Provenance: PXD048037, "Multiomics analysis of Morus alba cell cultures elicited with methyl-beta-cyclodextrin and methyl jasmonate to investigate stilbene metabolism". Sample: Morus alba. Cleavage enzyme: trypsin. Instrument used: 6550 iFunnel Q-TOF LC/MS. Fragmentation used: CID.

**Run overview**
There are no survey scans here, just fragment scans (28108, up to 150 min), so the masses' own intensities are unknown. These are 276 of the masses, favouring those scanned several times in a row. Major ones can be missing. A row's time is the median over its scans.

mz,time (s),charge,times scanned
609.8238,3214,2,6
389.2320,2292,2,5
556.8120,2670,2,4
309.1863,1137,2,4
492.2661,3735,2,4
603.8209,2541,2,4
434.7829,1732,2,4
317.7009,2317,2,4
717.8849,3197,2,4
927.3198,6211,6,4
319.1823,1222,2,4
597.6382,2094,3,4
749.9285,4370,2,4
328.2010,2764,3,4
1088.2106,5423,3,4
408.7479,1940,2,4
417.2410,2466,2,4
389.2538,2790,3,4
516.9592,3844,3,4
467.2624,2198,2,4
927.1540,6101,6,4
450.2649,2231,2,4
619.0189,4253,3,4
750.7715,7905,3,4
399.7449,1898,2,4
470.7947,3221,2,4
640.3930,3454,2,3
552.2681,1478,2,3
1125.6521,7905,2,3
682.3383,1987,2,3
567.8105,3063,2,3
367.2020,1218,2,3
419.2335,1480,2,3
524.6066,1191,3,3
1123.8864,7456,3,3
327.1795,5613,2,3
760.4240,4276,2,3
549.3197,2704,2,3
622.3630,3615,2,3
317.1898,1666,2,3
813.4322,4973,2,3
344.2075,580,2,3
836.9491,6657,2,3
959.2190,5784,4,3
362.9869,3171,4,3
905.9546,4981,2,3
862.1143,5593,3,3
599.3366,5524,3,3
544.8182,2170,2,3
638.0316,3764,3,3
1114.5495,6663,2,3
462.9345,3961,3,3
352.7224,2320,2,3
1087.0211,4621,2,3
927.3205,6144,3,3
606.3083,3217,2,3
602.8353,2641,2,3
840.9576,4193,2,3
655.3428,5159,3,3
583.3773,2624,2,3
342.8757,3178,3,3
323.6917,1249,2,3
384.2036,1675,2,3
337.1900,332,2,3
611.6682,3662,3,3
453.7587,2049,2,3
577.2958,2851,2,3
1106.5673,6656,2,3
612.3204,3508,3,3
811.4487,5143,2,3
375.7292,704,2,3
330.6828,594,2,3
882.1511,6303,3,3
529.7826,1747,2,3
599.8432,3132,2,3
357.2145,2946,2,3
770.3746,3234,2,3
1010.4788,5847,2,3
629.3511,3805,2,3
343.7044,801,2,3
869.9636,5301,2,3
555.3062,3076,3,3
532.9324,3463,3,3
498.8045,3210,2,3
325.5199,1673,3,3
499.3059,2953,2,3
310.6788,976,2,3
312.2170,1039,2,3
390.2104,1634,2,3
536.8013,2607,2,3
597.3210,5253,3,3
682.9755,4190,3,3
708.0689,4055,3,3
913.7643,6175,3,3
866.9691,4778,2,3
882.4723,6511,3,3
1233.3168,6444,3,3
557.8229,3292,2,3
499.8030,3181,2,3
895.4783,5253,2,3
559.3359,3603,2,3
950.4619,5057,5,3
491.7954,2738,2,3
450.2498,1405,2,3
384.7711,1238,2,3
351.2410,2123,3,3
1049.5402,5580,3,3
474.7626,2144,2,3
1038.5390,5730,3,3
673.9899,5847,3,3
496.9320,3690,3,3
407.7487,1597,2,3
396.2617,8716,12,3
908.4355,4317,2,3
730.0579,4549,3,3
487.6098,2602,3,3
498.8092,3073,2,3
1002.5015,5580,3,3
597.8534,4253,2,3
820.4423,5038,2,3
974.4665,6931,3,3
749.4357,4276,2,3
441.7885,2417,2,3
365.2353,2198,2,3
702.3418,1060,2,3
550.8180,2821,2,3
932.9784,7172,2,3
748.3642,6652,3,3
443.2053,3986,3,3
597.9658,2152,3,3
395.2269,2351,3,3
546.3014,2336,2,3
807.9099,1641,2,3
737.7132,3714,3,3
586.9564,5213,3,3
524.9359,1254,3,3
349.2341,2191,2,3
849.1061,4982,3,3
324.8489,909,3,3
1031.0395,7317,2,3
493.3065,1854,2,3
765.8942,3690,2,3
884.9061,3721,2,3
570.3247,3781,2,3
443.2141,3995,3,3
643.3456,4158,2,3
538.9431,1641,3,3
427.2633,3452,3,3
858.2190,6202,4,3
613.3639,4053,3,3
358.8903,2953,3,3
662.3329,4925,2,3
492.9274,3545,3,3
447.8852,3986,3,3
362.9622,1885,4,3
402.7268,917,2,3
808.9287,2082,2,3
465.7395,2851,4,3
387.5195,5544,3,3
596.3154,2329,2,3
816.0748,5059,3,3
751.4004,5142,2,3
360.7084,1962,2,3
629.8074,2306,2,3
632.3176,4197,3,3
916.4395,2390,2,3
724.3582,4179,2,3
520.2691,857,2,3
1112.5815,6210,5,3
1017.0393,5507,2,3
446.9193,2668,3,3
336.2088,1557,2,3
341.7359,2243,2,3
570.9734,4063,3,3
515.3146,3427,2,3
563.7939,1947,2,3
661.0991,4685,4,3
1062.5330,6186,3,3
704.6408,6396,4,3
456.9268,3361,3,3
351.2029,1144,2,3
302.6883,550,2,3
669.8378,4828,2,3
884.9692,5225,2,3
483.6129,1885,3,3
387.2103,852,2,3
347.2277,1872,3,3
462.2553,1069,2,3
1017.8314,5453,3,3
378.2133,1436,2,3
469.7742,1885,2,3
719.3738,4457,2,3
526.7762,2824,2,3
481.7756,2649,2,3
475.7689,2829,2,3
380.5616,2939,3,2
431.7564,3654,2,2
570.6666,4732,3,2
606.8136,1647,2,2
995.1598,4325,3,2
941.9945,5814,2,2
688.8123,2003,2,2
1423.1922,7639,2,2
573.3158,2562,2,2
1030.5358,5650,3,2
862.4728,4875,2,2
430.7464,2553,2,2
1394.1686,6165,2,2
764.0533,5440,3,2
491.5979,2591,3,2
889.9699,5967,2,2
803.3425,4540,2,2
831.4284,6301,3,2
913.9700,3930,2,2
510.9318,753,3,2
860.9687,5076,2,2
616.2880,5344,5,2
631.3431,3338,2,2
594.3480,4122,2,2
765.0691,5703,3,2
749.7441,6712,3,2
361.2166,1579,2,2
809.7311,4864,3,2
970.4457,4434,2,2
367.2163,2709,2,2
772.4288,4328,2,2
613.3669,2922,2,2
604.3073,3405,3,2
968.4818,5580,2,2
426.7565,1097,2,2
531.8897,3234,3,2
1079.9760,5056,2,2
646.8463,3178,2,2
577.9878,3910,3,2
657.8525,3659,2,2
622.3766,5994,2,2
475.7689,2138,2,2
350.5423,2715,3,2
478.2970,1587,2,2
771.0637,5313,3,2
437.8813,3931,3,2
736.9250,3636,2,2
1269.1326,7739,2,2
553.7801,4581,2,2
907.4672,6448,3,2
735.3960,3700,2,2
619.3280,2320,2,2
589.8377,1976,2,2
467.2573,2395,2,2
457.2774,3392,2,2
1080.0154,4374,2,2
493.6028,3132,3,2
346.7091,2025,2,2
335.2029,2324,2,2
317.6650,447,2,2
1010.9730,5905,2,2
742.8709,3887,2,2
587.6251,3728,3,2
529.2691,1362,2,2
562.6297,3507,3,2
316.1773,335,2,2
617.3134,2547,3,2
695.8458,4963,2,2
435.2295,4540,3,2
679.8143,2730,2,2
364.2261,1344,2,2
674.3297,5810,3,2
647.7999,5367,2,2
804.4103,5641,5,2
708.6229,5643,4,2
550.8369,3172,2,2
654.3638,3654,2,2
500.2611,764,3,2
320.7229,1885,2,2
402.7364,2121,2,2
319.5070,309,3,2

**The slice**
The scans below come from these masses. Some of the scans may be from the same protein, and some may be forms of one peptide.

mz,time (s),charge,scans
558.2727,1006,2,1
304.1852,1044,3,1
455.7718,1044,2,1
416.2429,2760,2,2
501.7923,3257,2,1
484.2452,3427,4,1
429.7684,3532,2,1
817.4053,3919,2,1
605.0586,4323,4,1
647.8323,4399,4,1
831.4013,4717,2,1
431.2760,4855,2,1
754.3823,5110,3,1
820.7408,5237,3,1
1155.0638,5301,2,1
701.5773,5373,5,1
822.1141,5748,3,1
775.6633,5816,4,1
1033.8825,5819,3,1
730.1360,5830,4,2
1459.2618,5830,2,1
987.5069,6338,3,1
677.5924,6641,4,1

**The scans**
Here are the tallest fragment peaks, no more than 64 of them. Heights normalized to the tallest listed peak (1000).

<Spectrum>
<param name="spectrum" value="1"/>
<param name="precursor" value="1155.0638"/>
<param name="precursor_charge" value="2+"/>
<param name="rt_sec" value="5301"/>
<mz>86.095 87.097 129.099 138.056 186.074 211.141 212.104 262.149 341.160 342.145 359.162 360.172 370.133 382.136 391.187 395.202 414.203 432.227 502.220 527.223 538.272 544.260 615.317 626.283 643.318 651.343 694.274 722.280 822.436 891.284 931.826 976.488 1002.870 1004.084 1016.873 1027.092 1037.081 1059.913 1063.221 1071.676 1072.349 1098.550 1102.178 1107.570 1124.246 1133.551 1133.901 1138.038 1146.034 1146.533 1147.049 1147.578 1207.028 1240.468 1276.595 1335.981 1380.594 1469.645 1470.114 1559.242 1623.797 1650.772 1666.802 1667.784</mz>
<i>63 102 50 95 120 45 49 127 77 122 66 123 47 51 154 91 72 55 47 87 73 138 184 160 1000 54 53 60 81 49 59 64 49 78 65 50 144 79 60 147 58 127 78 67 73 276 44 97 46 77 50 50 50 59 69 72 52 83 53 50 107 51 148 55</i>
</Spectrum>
Peak assignments:
262.149	y2
391.187	y3
538.272	y4
651.343	y5
822.436	y6
1107.570	y9
1666.802	y14
212.104	b2
544.260	b5
643.318	b6
341.160	b3-H2O
342.145	b3-NH3
527.223	b5-NH3
626.283	b6-NH3
1469.645	b14-H2O
1146.533	precursor-NH3²⁺
86.095	imm L/I
Candidates, best first:
#1 NPFGQVPAFEDGDLK[Carbamyl]LFESR [0.40]
#2 something unlisted [0.60]

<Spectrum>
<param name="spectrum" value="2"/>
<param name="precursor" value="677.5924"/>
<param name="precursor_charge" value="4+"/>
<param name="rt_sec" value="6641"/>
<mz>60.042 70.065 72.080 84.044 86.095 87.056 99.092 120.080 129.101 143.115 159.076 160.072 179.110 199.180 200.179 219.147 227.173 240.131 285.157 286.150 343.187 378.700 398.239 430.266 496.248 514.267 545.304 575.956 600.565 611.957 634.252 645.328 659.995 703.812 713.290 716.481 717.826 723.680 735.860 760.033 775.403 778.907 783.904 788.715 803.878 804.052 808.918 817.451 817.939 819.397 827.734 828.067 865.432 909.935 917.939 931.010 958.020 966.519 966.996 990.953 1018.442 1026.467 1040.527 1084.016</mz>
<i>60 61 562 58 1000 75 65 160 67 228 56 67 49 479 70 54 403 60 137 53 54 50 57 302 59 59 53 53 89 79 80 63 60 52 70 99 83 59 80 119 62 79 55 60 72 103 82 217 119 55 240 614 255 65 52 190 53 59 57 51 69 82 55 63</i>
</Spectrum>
Peak assignments: none made
Candidates, best first: no peptide assigned

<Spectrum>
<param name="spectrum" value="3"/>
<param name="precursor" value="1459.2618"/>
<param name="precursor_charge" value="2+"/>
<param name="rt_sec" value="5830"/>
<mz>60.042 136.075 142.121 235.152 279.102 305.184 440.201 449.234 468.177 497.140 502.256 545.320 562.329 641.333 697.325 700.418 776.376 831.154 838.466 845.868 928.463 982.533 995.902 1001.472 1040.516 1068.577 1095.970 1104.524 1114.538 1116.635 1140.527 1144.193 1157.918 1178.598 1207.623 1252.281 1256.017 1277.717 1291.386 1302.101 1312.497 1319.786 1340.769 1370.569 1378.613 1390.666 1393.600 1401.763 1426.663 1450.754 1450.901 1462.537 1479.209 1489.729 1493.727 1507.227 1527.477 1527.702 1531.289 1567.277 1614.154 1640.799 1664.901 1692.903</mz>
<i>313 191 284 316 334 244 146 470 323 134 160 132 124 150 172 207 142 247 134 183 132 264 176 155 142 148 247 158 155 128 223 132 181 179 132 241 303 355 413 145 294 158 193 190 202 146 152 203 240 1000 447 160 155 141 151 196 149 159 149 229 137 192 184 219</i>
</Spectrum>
Peak assignments:
305.184	y3
449.234	y5
562.329	y6
838.466	y8
1277.717	y12
1664.901	y15
982.533	y18²⁺
1140.527	b11
1390.666	b13
1527.702	b14
1640.799	b15
1040.516	b19²⁺
1178.598	b21²⁺
1450.754	precursor-NH3²⁺
136.075	imm Y
Candidates, best first:
#1 YLGGDSFTLADLHHLPTIQYLLGSSAK [0.90]

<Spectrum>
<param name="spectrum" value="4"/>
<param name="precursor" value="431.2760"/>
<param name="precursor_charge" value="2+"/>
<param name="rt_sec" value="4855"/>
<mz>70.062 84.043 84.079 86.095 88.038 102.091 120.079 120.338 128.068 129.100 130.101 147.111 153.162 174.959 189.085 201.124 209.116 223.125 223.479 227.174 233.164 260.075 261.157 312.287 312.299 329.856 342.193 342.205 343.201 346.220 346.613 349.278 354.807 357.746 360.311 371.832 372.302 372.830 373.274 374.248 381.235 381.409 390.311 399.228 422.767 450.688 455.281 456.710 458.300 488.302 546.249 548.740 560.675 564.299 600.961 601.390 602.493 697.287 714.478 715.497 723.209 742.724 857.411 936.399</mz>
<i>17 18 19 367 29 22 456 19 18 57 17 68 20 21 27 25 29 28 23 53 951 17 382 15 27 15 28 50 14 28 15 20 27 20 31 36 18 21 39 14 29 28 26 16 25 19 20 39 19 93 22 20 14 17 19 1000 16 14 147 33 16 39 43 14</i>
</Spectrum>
Peak assignments:
147.111	y1
373.274	y3
488.302	y4
601.390	y5
714.478	y6
357.746	y6²⁺
261.157	b2
374.248	b3
129.100	y1-H2O
233.164	a2
422.767	precursor-NH3²⁺
227.174	internal-IL
455.281	internal-ILDL
84.079	imm K-NH3
86.095	imm L/I
88.038	imm D
120.079	imm F
Candidates, best first:
#1 FILDLLK [0.85]
#2 something unlisted [0.15]

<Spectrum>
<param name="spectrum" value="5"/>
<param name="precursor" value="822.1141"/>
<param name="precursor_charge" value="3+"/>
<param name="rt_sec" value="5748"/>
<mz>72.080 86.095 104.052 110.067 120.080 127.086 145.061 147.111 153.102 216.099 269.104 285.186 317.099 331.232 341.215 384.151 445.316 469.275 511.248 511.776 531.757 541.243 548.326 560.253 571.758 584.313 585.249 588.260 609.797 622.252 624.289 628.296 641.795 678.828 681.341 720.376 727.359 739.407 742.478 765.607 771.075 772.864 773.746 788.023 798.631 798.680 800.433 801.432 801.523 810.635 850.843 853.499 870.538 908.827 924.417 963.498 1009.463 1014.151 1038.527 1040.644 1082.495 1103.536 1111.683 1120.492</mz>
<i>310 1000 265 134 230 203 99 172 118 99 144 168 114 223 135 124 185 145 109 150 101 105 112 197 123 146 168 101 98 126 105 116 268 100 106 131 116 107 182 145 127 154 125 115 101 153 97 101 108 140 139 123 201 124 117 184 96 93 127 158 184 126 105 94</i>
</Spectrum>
Peak assignments:
147.111	y1
331.232	y3
742.478	y7
870.538	y8
1040.644	y10
1111.683	y11
269.104	b2
681.341	b6
924.417	b9
585.249	b11²⁺
641.795	b12²⁺
853.499	y8-NH3
341.215	internal-IQV
72.080	imm V
86.095	imm L/I
104.052	imm M
Candidates, best first:
#1 MHGLEIGGEMNLAAGIQVAQLALK [0.90]

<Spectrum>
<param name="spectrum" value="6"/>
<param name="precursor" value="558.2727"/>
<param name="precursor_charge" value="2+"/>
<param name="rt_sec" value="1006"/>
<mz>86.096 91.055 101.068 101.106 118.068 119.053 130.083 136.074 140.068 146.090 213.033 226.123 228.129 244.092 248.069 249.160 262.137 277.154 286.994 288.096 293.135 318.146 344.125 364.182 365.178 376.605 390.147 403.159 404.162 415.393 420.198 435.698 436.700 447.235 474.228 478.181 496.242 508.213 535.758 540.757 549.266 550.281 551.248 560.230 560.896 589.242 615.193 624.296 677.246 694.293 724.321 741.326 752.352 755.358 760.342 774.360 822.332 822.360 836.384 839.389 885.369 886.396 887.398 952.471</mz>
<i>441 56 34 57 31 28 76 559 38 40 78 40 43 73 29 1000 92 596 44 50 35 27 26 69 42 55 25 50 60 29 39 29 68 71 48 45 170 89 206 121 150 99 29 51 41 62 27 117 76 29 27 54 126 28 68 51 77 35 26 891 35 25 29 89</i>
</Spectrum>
Peak assignments:
262.137	y2
496.242	y4
624.296	y5
752.352	y6
839.389	y7
420.198	y7²⁺
952.471	y8
277.154	b2
364.182	b3
822.360	y7-NH3
474.228	b4-H2O
836.384	b7-H2O
249.160	a2
549.266	precursor-H2O²⁺
86.096	imm L/I
101.106	imm K
136.074	imm Y
Candidates, best first:
#1 YISQQYADK [0.99]

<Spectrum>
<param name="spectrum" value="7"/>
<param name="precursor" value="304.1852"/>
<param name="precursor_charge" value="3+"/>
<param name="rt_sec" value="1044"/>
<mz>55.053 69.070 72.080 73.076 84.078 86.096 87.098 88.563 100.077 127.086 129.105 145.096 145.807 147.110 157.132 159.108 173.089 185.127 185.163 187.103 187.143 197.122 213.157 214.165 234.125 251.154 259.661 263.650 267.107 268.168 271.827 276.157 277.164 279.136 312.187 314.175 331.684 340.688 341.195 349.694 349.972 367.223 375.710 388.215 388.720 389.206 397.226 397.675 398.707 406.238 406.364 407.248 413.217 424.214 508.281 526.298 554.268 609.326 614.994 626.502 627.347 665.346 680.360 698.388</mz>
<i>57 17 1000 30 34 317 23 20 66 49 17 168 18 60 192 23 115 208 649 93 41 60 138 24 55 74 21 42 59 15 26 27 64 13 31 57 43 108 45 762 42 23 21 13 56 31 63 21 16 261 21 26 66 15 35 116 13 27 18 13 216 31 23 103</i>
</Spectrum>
Peak assignments:
276.157	y2
413.217	y3
526.298	y4
263.650	y4²⁺
627.347	y5
314.175	y5²⁺
698.388	y6
349.694	y6²⁺
406.238	y7²⁺
213.157	b2
508.281	y4-H2O
609.326	y5-H2O
680.360	y6-H2O
340.688	y6-H2O²⁺
397.226	y7-H2O²⁺
185.163	a2
157.132	internal-LA-CO
185.127	internal-LA
267.107	internal-HE
72.080	imm V
86.096	imm L/I
Candidates, best first:
#1 VLATLHEK [0.99]

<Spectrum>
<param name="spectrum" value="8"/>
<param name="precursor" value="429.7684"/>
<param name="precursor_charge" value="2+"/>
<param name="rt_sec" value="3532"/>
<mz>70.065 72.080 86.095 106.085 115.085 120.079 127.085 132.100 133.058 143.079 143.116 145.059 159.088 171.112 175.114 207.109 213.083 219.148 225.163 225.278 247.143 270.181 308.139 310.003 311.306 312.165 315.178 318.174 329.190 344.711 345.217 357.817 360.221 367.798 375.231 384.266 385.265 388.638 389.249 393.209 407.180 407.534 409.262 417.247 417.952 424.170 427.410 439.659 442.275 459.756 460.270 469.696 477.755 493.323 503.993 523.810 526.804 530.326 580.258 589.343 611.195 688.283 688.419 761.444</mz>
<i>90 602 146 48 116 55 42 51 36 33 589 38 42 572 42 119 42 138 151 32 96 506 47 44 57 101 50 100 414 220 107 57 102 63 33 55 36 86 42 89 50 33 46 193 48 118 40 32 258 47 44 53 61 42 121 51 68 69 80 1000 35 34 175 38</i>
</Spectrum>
Peak assignments:
329.190	y3
442.275	y4
589.343	y5
688.419	y6
344.711	y6²⁺
171.112	b2
270.181	b3
417.247	b4
530.326	b5
312.165	y3-NH3
143.116	a2
219.148	internal-VF-CO
247.143	internal-VF
70.065	imm P
72.080	imm V
86.095	imm L/I
120.079	imm F
Candidates, best first:
#1 GLVFLPGR [0.80]
#2 something unlisted [0.20]

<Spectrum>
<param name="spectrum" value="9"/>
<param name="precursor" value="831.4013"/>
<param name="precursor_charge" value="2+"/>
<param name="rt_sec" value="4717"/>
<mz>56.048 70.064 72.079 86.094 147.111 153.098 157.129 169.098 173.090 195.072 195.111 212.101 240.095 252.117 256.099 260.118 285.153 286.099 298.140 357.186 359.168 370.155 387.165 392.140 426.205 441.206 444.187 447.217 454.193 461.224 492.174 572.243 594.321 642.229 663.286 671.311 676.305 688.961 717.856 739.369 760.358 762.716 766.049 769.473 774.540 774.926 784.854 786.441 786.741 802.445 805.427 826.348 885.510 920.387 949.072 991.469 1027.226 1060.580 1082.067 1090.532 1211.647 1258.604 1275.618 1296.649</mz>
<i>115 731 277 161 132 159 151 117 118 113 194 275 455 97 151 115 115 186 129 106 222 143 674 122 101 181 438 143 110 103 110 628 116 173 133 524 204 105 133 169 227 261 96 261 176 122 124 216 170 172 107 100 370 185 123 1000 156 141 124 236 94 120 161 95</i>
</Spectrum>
Peak assignments:
147.111	y1
676.305	y6
991.469	y9
1090.532	y10
1275.618	y12
760.358	y14²⁺
240.095	b2
387.165	b3
444.187	b4
572.243	b5
671.311	b6
1258.604	y12-NH3
212.101	a2
359.168	a3
285.153	internal-GQV
392.140	internal-FED
70.064	imm P
72.079	imm V
86.094	imm L/I
Candidates, best first:
#1 [Formyl]-NPFGQVPAFEDGDLK [0.90]

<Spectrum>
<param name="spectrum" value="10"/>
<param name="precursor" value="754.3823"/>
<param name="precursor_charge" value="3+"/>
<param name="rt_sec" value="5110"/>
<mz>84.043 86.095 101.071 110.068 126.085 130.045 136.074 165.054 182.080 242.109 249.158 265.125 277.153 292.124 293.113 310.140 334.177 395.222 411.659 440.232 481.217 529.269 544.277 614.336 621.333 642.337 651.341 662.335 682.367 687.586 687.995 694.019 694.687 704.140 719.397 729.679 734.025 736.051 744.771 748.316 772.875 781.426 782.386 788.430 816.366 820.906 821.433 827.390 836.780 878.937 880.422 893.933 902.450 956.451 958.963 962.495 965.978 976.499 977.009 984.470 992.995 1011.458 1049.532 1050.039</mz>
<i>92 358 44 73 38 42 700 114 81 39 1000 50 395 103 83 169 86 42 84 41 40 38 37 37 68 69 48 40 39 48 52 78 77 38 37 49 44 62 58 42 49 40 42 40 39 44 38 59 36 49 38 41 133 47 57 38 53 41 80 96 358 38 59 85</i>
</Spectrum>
Peak assignments:
182.080	y1
310.140	y2
992.995	y18²⁺
662.335	y18³⁺
1049.532	y19²⁺
277.153	b2
334.177	b3
820.906	b15²⁺
976.499	b18²⁺
293.113	y2-NH3
984.470	y18-NH3²⁺
249.158	a2
84.043	imm Q-NH3
86.095	imm L/I
101.071	imm Q
136.074	imm Y
977.009	b18²⁺ iso1
1050.039	y19²⁺ iso1
Candidates, best first:
#1 YLGGDSFTLADLHHLPTIQY [0.85]
#2 something unlisted [0.15]

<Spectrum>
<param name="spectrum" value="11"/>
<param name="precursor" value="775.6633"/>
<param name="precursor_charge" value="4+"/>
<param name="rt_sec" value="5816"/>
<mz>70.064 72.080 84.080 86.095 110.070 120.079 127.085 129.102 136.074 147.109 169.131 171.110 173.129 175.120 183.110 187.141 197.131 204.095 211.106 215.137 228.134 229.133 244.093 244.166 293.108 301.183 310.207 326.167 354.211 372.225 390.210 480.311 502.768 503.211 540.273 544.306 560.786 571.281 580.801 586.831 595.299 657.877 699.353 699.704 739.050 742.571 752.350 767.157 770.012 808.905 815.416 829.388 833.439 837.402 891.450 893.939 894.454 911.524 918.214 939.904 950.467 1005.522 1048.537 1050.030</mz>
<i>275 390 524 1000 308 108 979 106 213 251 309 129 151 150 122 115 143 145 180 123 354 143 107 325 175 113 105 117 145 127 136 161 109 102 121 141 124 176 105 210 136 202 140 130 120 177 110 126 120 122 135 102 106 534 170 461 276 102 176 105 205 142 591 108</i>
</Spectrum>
Peak assignments:
244.166	y2
752.350	y13²⁺
808.905	y14²⁺
837.402	y15²⁺
893.939	y16²⁺
1048.537	y19²⁺
228.134	b2
833.439	b7
502.768	b8²⁺
129.102	y1-H2O
571.281	y10-NH3²⁺
211.106	b2-NH3
503.211	b4-NH3
815.416	b7-H2O
215.137	internal-LT
354.211	internal-TVK[Carbamyl]-H2O
372.225	internal-TVK[Carbamyl]
70.064	imm P
72.080	imm V
84.080	imm K-NH3
86.095	imm L/I
110.070	imm H
136.074	imm Y
Candidates, best first:
#1 LNYELTVK[Carbamyl]PVILGLETDHSVVAEYEPK [0.40]
#2 something unlisted [0.60]

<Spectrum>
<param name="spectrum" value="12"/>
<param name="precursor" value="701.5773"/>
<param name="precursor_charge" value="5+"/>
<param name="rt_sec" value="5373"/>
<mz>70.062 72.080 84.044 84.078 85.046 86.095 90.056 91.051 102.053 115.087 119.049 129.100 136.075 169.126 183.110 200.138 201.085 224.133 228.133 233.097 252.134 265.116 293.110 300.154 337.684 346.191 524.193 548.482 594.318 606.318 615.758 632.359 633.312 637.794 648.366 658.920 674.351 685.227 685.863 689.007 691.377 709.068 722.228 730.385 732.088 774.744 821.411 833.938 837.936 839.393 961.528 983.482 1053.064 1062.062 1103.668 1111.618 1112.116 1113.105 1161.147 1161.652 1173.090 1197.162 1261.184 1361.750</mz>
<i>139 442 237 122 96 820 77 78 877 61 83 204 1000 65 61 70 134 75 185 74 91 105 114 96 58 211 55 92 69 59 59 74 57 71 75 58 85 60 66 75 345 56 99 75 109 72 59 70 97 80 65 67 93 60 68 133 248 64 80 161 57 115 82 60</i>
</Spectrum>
Peak assignments:
594.318	y4
691.377	y5
346.191	y5²⁺
983.482	y7
228.133	b2
633.312	b5
961.528	b8
1062.062	b19²⁺
1111.618	b20²⁺
1161.147	b21²⁺
1261.184	b23²⁺
674.351	y5-NH3
337.684	y5-NH3²⁺
1053.064	b19-H2O²⁺
200.138	a2
201.085	internal-AE
265.116	internal-YE-CO
293.110	internal-YE
300.154	internal-GLE
70.062	imm P
72.080	imm V
84.044	imm E-H2O
86.095	imm L/I
102.053	imm E
136.075	imm Y
1112.116	b20²⁺ iso1
1161.652	b21²⁺ iso1
Candidates, best first:
#1 LNYELTVKPVILGLETDHSVVAEYEPK[Carbamyl]FEK [0.35]
#2 LNYELTVKPVILGLETDHSVVAEYEPKFEK[Carbamyl] [0.05]
#3 something unlisted [0.60]

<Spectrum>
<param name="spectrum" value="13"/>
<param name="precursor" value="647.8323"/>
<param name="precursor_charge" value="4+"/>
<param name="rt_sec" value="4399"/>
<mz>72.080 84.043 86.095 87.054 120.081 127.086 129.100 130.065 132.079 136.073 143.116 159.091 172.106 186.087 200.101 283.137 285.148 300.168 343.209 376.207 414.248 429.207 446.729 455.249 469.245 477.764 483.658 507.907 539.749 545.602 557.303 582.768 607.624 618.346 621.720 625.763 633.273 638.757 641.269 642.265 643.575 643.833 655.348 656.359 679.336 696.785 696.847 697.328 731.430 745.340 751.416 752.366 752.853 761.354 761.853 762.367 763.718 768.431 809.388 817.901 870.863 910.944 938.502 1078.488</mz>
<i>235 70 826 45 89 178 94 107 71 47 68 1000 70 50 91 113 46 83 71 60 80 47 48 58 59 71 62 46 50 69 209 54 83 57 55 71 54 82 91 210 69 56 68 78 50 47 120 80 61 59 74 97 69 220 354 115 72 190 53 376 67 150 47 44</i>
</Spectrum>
Peak assignments:
557.303	y5
696.847	y12²⁺
761.354	y13²⁺
507.907	y13³⁺
817.901	y14²⁺
545.602	y14³⁺
910.944	y15²⁺
607.624	y15³⁺
763.718	y20³⁺
300.168	b2
655.348	b6
768.431	b7
477.764	b8²⁺
129.100	y1-H2O
752.366	y13-H2O²⁺
752.853	y13-NH3²⁺
809.388	y14-NH3²⁺
283.137	b2-NH3
751.416	b7-NH3
376.207	b7-NH3²⁺
469.245	b8-NH3²⁺
343.209	a3
643.575	precursor-NH3⁴⁺
186.087	internal-AN
200.101	internal-QA
72.080	imm V
84.043	imm E-H2O
86.095	imm L/I
87.054	imm N
120.081	imm F
159.091	imm W
761.853	y13²⁺ iso1
Candidates, best first:
#1 K[Carbamyl]QAVANLWIEVEAHHFDPNAQK [0.35]
#2 something unlisted [0.65]

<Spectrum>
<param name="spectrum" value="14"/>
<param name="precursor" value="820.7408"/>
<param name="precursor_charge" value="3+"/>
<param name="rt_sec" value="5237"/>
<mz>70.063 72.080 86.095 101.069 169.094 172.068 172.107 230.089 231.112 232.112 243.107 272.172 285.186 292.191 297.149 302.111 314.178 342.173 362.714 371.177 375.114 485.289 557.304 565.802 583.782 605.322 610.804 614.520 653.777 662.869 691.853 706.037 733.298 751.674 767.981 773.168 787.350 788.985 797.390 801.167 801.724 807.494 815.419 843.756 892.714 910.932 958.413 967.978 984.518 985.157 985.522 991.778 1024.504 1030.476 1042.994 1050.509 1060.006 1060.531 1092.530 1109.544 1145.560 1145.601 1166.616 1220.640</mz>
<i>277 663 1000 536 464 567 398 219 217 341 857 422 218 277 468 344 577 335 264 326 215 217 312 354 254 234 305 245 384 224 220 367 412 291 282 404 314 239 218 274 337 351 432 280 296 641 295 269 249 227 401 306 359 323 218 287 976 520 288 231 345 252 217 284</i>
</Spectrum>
Peak assignments: none made
Candidates, best first: not identified

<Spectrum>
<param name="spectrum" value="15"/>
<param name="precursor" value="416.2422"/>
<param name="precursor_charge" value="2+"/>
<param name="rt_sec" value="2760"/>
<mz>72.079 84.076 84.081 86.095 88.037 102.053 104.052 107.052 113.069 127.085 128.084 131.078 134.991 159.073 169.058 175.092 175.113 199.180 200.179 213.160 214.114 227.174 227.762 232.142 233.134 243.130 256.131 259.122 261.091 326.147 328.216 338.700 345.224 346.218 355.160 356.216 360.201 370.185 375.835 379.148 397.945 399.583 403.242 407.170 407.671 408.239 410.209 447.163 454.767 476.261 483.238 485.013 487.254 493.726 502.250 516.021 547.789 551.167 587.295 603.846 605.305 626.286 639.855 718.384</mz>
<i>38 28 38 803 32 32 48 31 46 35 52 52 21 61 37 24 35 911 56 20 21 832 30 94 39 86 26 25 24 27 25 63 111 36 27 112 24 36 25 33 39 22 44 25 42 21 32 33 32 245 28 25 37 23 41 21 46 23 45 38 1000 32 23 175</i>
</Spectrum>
Peak assignments:
232.142	y2
345.224	y3
476.261	y4
605.305	y5
718.384	y6
227.174	b2
356.216	b3
487.254	b4
587.295	y5-H2O
199.180	a2
261.091	internal-EM
86.095	imm L/I
104.052	imm M
Candidates, best first:
#1 LLEMIGR [0.99]

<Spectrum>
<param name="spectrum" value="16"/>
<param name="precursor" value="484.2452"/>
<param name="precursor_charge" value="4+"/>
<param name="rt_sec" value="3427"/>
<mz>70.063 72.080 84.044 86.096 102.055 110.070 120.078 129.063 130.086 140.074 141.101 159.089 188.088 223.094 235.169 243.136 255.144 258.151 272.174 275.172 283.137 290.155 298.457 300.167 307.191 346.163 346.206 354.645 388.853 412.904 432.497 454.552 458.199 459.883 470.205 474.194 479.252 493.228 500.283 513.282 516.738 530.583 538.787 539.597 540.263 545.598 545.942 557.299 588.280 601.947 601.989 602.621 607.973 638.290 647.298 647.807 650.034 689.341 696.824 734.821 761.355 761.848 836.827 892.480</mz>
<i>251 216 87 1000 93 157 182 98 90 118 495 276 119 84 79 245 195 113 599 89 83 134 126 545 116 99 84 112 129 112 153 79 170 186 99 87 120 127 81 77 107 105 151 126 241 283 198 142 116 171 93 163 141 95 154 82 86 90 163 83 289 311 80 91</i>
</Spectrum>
Peak assignments:
275.172	y2
346.206	y3
557.299	y5
388.853	y10³⁺
647.298	y11²⁺
696.824	y12²⁺
761.355	y13²⁺
545.598	y14³⁺
300.167	b2
689.341	b11²⁺
459.883	b11³⁺
130.086	y1-NH3
540.263	y5-NH3
638.290	y11-H2O²⁺
272.174	a2
283.137	internal-PNA
474.194	internal-FDPN
493.228	internal-AHHF
70.063	imm P
72.080	imm V
84.044	imm E-H2O
86.096	imm L/I
102.055	imm E
110.070	imm H
120.078	imm F
159.089	imm W
Candidates, best first:
#1 LWIEVEAHHFDPNAQK [0.99]

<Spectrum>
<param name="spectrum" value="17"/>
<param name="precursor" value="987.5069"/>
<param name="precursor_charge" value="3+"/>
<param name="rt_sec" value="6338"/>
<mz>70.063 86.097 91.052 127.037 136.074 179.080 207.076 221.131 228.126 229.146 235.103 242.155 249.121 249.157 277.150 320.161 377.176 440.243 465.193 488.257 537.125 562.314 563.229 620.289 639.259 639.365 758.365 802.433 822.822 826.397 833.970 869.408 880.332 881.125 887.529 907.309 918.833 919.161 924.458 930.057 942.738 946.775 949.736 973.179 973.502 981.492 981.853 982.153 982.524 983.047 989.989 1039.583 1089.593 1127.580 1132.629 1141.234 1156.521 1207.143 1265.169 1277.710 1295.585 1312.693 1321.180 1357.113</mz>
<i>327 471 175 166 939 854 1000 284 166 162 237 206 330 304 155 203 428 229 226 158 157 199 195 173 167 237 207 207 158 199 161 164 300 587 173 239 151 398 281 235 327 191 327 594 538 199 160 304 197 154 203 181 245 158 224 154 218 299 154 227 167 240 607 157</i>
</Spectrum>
Peak assignments: none made
Candidates, best first: unassigned

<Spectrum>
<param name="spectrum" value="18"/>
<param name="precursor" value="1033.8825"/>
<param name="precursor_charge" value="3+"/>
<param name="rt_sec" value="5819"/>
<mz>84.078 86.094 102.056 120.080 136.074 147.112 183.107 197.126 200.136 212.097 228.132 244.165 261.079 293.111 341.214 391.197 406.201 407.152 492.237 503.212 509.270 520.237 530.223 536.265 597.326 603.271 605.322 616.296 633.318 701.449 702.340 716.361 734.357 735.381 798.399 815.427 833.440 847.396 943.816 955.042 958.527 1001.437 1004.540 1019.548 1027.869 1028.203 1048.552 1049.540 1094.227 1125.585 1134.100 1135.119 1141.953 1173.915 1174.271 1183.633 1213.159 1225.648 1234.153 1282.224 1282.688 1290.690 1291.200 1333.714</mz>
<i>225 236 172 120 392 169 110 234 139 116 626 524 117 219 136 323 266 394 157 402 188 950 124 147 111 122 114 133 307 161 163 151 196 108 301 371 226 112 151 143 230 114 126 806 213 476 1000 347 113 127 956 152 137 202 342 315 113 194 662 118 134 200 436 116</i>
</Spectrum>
Peak assignments:
147.112	y1
244.165	y2
536.265	y4
1048.552	y19²⁺
1134.100	y20²⁺
1183.633	y21²⁺
1234.153	y22²⁺
1290.690	y23²⁺
228.132	b2
391.197	b3
520.237	b4
633.318	b5
833.440	b7
1004.540	b8
1282.688	b23²⁺
1125.585	y20-NH3²⁺
1225.648	y22-NH3²⁺
503.212	b4-NH3
616.296	b5-NH3
716.361	b6-H2O
815.427	b7-H2O
200.136	a2
1027.869	precursor-H2O³⁺
1028.203	precursor-NH3³⁺
197.126	internal-PV
293.111	internal-YE
407.152	internal-NYE
86.094	imm L/I
102.056	imm E
136.074	imm Y
1291.200	y23²⁺ iso1
Candidates, best first:
#1 LNYELTVK[Carbamyl]PVILGLETDHSVVAEYEPK [0.40]
#2 something unlisted [0.60]

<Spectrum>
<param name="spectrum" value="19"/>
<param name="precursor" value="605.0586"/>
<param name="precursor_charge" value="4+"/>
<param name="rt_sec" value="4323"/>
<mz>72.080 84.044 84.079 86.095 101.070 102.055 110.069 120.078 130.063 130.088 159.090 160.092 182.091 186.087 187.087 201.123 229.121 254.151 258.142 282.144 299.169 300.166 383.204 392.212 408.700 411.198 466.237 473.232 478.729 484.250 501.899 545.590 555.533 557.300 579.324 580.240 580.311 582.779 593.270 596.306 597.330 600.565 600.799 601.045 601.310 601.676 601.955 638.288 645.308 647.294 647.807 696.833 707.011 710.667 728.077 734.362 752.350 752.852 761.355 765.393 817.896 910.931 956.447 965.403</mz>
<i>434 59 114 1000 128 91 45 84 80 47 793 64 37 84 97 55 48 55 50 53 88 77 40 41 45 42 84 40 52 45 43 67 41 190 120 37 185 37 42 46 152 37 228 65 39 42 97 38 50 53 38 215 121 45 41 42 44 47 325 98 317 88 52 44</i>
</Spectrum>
Relative to scan 16, this peptide measures about 483.25 Da heavier. Recurring here: that scan's y5, y11²⁺, y12²⁺, y13²⁺ and y14³⁺.
Peak assignments:
557.300	y5
956.447	y8
478.729	y8²⁺
582.779	y10²⁺
647.294	y11²⁺
696.833	y12²⁺
761.355	y13²⁺
817.896	y14²⁺
545.590	y14³⁺
910.931	y15²⁺
645.308	y16³⁺
707.011	y18³⁺
299.169	b3
484.250	b5
597.330	b6
130.088	y1-NH3
258.142	y2-NH3
638.288	y11-H2O²⁺
752.350	y13-H2O²⁺
752.852	y13-NH3²⁺
182.091	b2-H2O
282.144	b3-NH3
466.237	b5-H2O
579.324	b6-H2O
580.311	b6-NH3
765.393	b7-H2O
101.070	a1
600.799	precursor-NH3⁴⁺
186.087	internal-AN
300.166	internal-LW
411.198	internal-PNAQ
72.080	imm V
84.044	imm E-H2O
84.079	imm K-NH3
86.095	imm L/I
102.055	imm E
110.069	imm H
120.078	imm F
159.090	imm W
160.092	imm W iso1
601.045	precursor-NH3⁴⁺ iso1
Candidates, best first:
#1 QAVANLWIEVEAHHFDPNAQK [0.99]

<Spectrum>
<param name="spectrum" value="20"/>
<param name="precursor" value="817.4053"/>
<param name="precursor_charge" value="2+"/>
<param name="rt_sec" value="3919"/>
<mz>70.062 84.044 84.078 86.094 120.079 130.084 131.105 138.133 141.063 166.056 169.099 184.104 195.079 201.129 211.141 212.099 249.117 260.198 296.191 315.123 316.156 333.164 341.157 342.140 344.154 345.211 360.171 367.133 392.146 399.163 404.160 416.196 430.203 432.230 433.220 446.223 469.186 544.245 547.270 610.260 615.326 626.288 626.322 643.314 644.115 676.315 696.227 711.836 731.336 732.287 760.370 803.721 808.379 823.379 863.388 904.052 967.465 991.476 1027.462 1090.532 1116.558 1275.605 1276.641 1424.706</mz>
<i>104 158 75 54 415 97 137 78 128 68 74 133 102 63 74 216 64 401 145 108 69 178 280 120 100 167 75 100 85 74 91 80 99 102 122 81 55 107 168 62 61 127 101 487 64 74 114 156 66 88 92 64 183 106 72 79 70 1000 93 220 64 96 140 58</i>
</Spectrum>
Against scan 9, this peptide measures about 27.99 Da lighter. Recurring here: scan 9's y6, y9, y10, y12 and y14²⁺. Shifted by that mass: scan 9's b2 to 212.099, b4 to 416.196, b5 to 544.245, b6 to 643.314.
Peak assignments:
260.198	y2
547.270	y5
676.315	y6
823.379	y7
991.476	y9
1090.532	y10
1275.605	y12
711.836	y13²⁺
760.370	y14²⁺
212.099	b2
416.196	b4
544.245	b5
643.314	b6
130.084	y1-NH3
195.079	b2-NH3
341.157	b3-H2O
342.140	b3-NH3
399.163	b4-NH3
626.288	b6-NH3
184.104	a2
808.379	precursor-H2O²⁺
430.203	internal-PFGQ
626.322	internal-PFGQVP
70.062	imm P
84.044	imm E-H2O
86.094	imm L/I
120.079	imm F
Candidates, best first:
#1 NPFGQVPAFEDGDLK [0.90]

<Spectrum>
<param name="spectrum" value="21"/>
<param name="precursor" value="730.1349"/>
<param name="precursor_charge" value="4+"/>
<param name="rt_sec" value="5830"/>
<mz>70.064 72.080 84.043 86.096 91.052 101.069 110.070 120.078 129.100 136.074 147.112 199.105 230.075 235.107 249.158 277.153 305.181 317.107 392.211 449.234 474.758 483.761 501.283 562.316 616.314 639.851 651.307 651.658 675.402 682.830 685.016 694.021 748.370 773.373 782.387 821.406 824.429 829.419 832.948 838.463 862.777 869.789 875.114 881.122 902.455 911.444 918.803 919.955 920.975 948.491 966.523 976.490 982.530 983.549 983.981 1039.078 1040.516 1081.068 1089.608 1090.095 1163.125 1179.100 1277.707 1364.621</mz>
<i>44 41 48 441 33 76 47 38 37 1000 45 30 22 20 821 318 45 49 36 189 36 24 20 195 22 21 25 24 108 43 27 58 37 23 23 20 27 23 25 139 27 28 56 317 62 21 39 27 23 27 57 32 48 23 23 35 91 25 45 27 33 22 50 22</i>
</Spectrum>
Same neutral mass as scan 3, at another charge and at about the same time. The peaks in common include scan 3's b19²⁺, y3, y5, y6, y8, y12 and y18²⁺.
Peak assignments:
147.112	y1
305.181	y3
392.211	y4
449.234	y5
562.316	y6
675.402	y7
838.463	y8
966.523	y9
483.761	y9²⁺
1277.707	y12
832.948	y15²⁺
982.530	y18²⁺
1039.078	y19²⁺
1089.608	y20²⁺
1163.125	y21²⁺
881.122	y25³⁺
918.803	y26³⁺
277.153	b2
919.955	b17²⁺
976.490	b18²⁺
1040.516	b19²⁺
694.021	b19³⁺
748.370	b20³⁺
474.758	y9-H2O²⁺
1081.068	y20-NH3²⁺
249.158	a2
199.105	internal-PT
230.075	internal-GGD
235.107	internal-SF
317.107	internal-GGDS
70.064	imm P
84.043	imm Q-NH3
86.096	imm L/I
101.069	imm Q
110.070	imm H
136.074	imm Y
Candidates, best first:
#1 YLGGDSFTLADLHHLPTIQYLLGSSAK [0.99]

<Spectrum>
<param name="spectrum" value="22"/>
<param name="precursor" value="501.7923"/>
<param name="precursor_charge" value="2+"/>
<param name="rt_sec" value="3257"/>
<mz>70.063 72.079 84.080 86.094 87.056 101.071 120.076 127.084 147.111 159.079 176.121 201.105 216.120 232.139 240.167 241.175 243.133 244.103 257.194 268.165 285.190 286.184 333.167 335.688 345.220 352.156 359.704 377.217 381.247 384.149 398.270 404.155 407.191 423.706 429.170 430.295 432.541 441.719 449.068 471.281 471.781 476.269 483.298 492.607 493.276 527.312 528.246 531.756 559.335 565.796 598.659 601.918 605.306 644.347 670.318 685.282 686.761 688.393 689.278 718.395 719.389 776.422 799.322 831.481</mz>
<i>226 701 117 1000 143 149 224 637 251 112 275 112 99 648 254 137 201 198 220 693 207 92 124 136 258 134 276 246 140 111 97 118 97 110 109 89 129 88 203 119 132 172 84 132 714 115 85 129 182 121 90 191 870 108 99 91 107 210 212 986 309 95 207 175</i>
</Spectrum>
Against scan 15, the neutral mass is about 171.10 Da heavier. The peaks in common include that scan's y2, y3, y4, y5 and y6. Moved by the same mass: scan 15's b2 to 398.270 (b3 here), b3 to 527.312 (b4 here).
Peak assignments:
232.139	y2
345.220	y3
476.269	y4
605.306	y5
718.395	y6
359.704	y6²⁺
831.481	y7
285.190	b2
398.270	b3
527.312	b4
268.165	b2-NH3
381.247	b3-NH3
377.217	b6-H2O²⁺
257.194	a2
493.276	precursor-NH3²⁺
243.133	internal-LE
86.094	imm L/I
Candidates, best first:
#1 K[Carbamyl]LLEMIGR [0.90]

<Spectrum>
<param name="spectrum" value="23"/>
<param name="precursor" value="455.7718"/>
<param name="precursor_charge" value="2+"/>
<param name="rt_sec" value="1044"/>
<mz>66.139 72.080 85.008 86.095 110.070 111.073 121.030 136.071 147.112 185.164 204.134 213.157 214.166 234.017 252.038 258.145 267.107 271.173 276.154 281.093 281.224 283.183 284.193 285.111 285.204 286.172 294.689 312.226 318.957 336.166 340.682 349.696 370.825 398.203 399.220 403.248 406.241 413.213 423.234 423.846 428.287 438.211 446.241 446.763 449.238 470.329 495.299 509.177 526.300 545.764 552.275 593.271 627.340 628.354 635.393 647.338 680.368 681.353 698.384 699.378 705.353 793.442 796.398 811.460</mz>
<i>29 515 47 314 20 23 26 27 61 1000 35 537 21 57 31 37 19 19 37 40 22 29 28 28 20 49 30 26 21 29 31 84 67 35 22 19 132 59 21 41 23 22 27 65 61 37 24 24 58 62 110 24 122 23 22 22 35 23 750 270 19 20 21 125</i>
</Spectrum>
Same neutral mass as scan 7, at another charge and at about the same time. The peaks in common include that scan's b2, y2, y3, y4, y5, y6, y6²⁺ and y7²⁺.
Peak assignments:
147.112	y1
276.154	y2
413.213	y3
526.300	y4
627.340	y5
698.384	y6
349.696	y6²⁺
811.460	y7
406.241	y7²⁺
213.157	b2
284.193	b3
635.393	b6
258.145	y2-H2O
680.368	y6-H2O
681.353	y6-NH3
793.442	y7-H2O
185.164	a2
446.763	precursor-H2O²⁺
267.107	internal-HE
423.234	internal-ATLH
72.080	imm V
86.095	imm L/I
110.070	imm H
Candidates, best first:
#1 VLATLHEK [0.99]

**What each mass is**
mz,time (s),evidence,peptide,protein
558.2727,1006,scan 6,YISQQYADK,glutathione transferase (W9QWQ9)
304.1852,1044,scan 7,VLATLHEK,glutathione transferase (W9QWQ9)
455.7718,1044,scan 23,VLATLHEK,glutathione transferase (W9QWQ9)
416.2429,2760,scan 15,LLEMIGR,26S proteasome non-ATPase regulatory subunit 4 homolog (W9T0R3)
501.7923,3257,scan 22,K[Carbamyl]LLEMIGR,26S proteasome non-ATPase regulatory subunit 4 homolog (W9T0R3)
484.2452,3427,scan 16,LWIEVEAHHFDPNAQK,glutathione transferase (W9QWQ9)
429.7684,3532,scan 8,GLVFLPGR (uncertain),"Uncharacterized protein (W9R102), if the peptide is right"
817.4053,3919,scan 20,NPFGQVPAFEDGDLK,glutathione transferase (W9QWQ9)
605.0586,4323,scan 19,QAVANLWIEVEAHHFDPNAQK,glutathione transferase (W9QWQ9)
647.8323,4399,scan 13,K[Carbamyl]QAVANLWIEVEAHHFDPNAQK (only a guess),"glutathione transferase (W9QWQ9), if the peptide is right"
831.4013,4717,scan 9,[Formyl]-NPFGQVPAFEDGDLK,glutathione transferase (W9QWQ9)
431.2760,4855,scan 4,FILDLLK,60S ribosomal protein L17-2 (W9S0F4)
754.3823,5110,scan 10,YLGGDSFTLADLHHLPTIQY,glutathione transferase (W9QWQ9)
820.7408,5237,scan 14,unknown,-
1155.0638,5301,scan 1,NPFGQVPAFEDGDLK[Carbamyl]LFESR (only a guess),"glutathione transferase (W9QWQ9), if the peptide is right"
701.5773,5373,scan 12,LNYELTVKPVILGLETDHSVVAEYEPK[Carbamyl]FEK (only a guess),"glutathione transferase (W9QWQ9), if the peptide is right"
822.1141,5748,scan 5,MHGLEIGGEMNLAAGIQVAQLALK,26S proteasome non-ATPase regulatory subunit 4 homolog (W9T0R3)
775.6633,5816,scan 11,LNYELTVK[Carbamyl]PVILGLETDHSVVAEYEPK (only a guess),"glutathione transferase (W9QWQ9), if the peptide is right"
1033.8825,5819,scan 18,LNYELTVK[Carbamyl]PVILGLETDHSVVAEYEPK (only a guess),"glutathione transferase (W9QWQ9), if the peptide is right"
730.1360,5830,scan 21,YLGGDSFTLADLHHLPTIQYLLGSSAK,glutathione transferase (W9QWQ9)
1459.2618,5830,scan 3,YLGGDSFTLADLHHLPTIQYLLGSSAK,glutathione transferase (W9QWQ9)
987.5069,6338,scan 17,unknown,-
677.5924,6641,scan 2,unknown,-

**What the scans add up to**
- Scans 3, 6, 7, 9, 10, 16, 19, 20, 21 and 23: 7 peptides of glutathione transferase (L484_009075, W9QWQ9, Morus notabilis). These scans cover residues 18-25, 50-64, 74-82, 94-114 and 158-184 of its 223 residues. Scans 1, 11, 12, 13 and 18 may belong here too.
- Scans 5, 15 and 22: 3 peptides of 26S proteasome non-ATPase regulatory subunit 4 homolog (L484_026664, W9T0R3, Morus notabilis). These scans cover residues 76-99 and 123-130 of its 405 residues.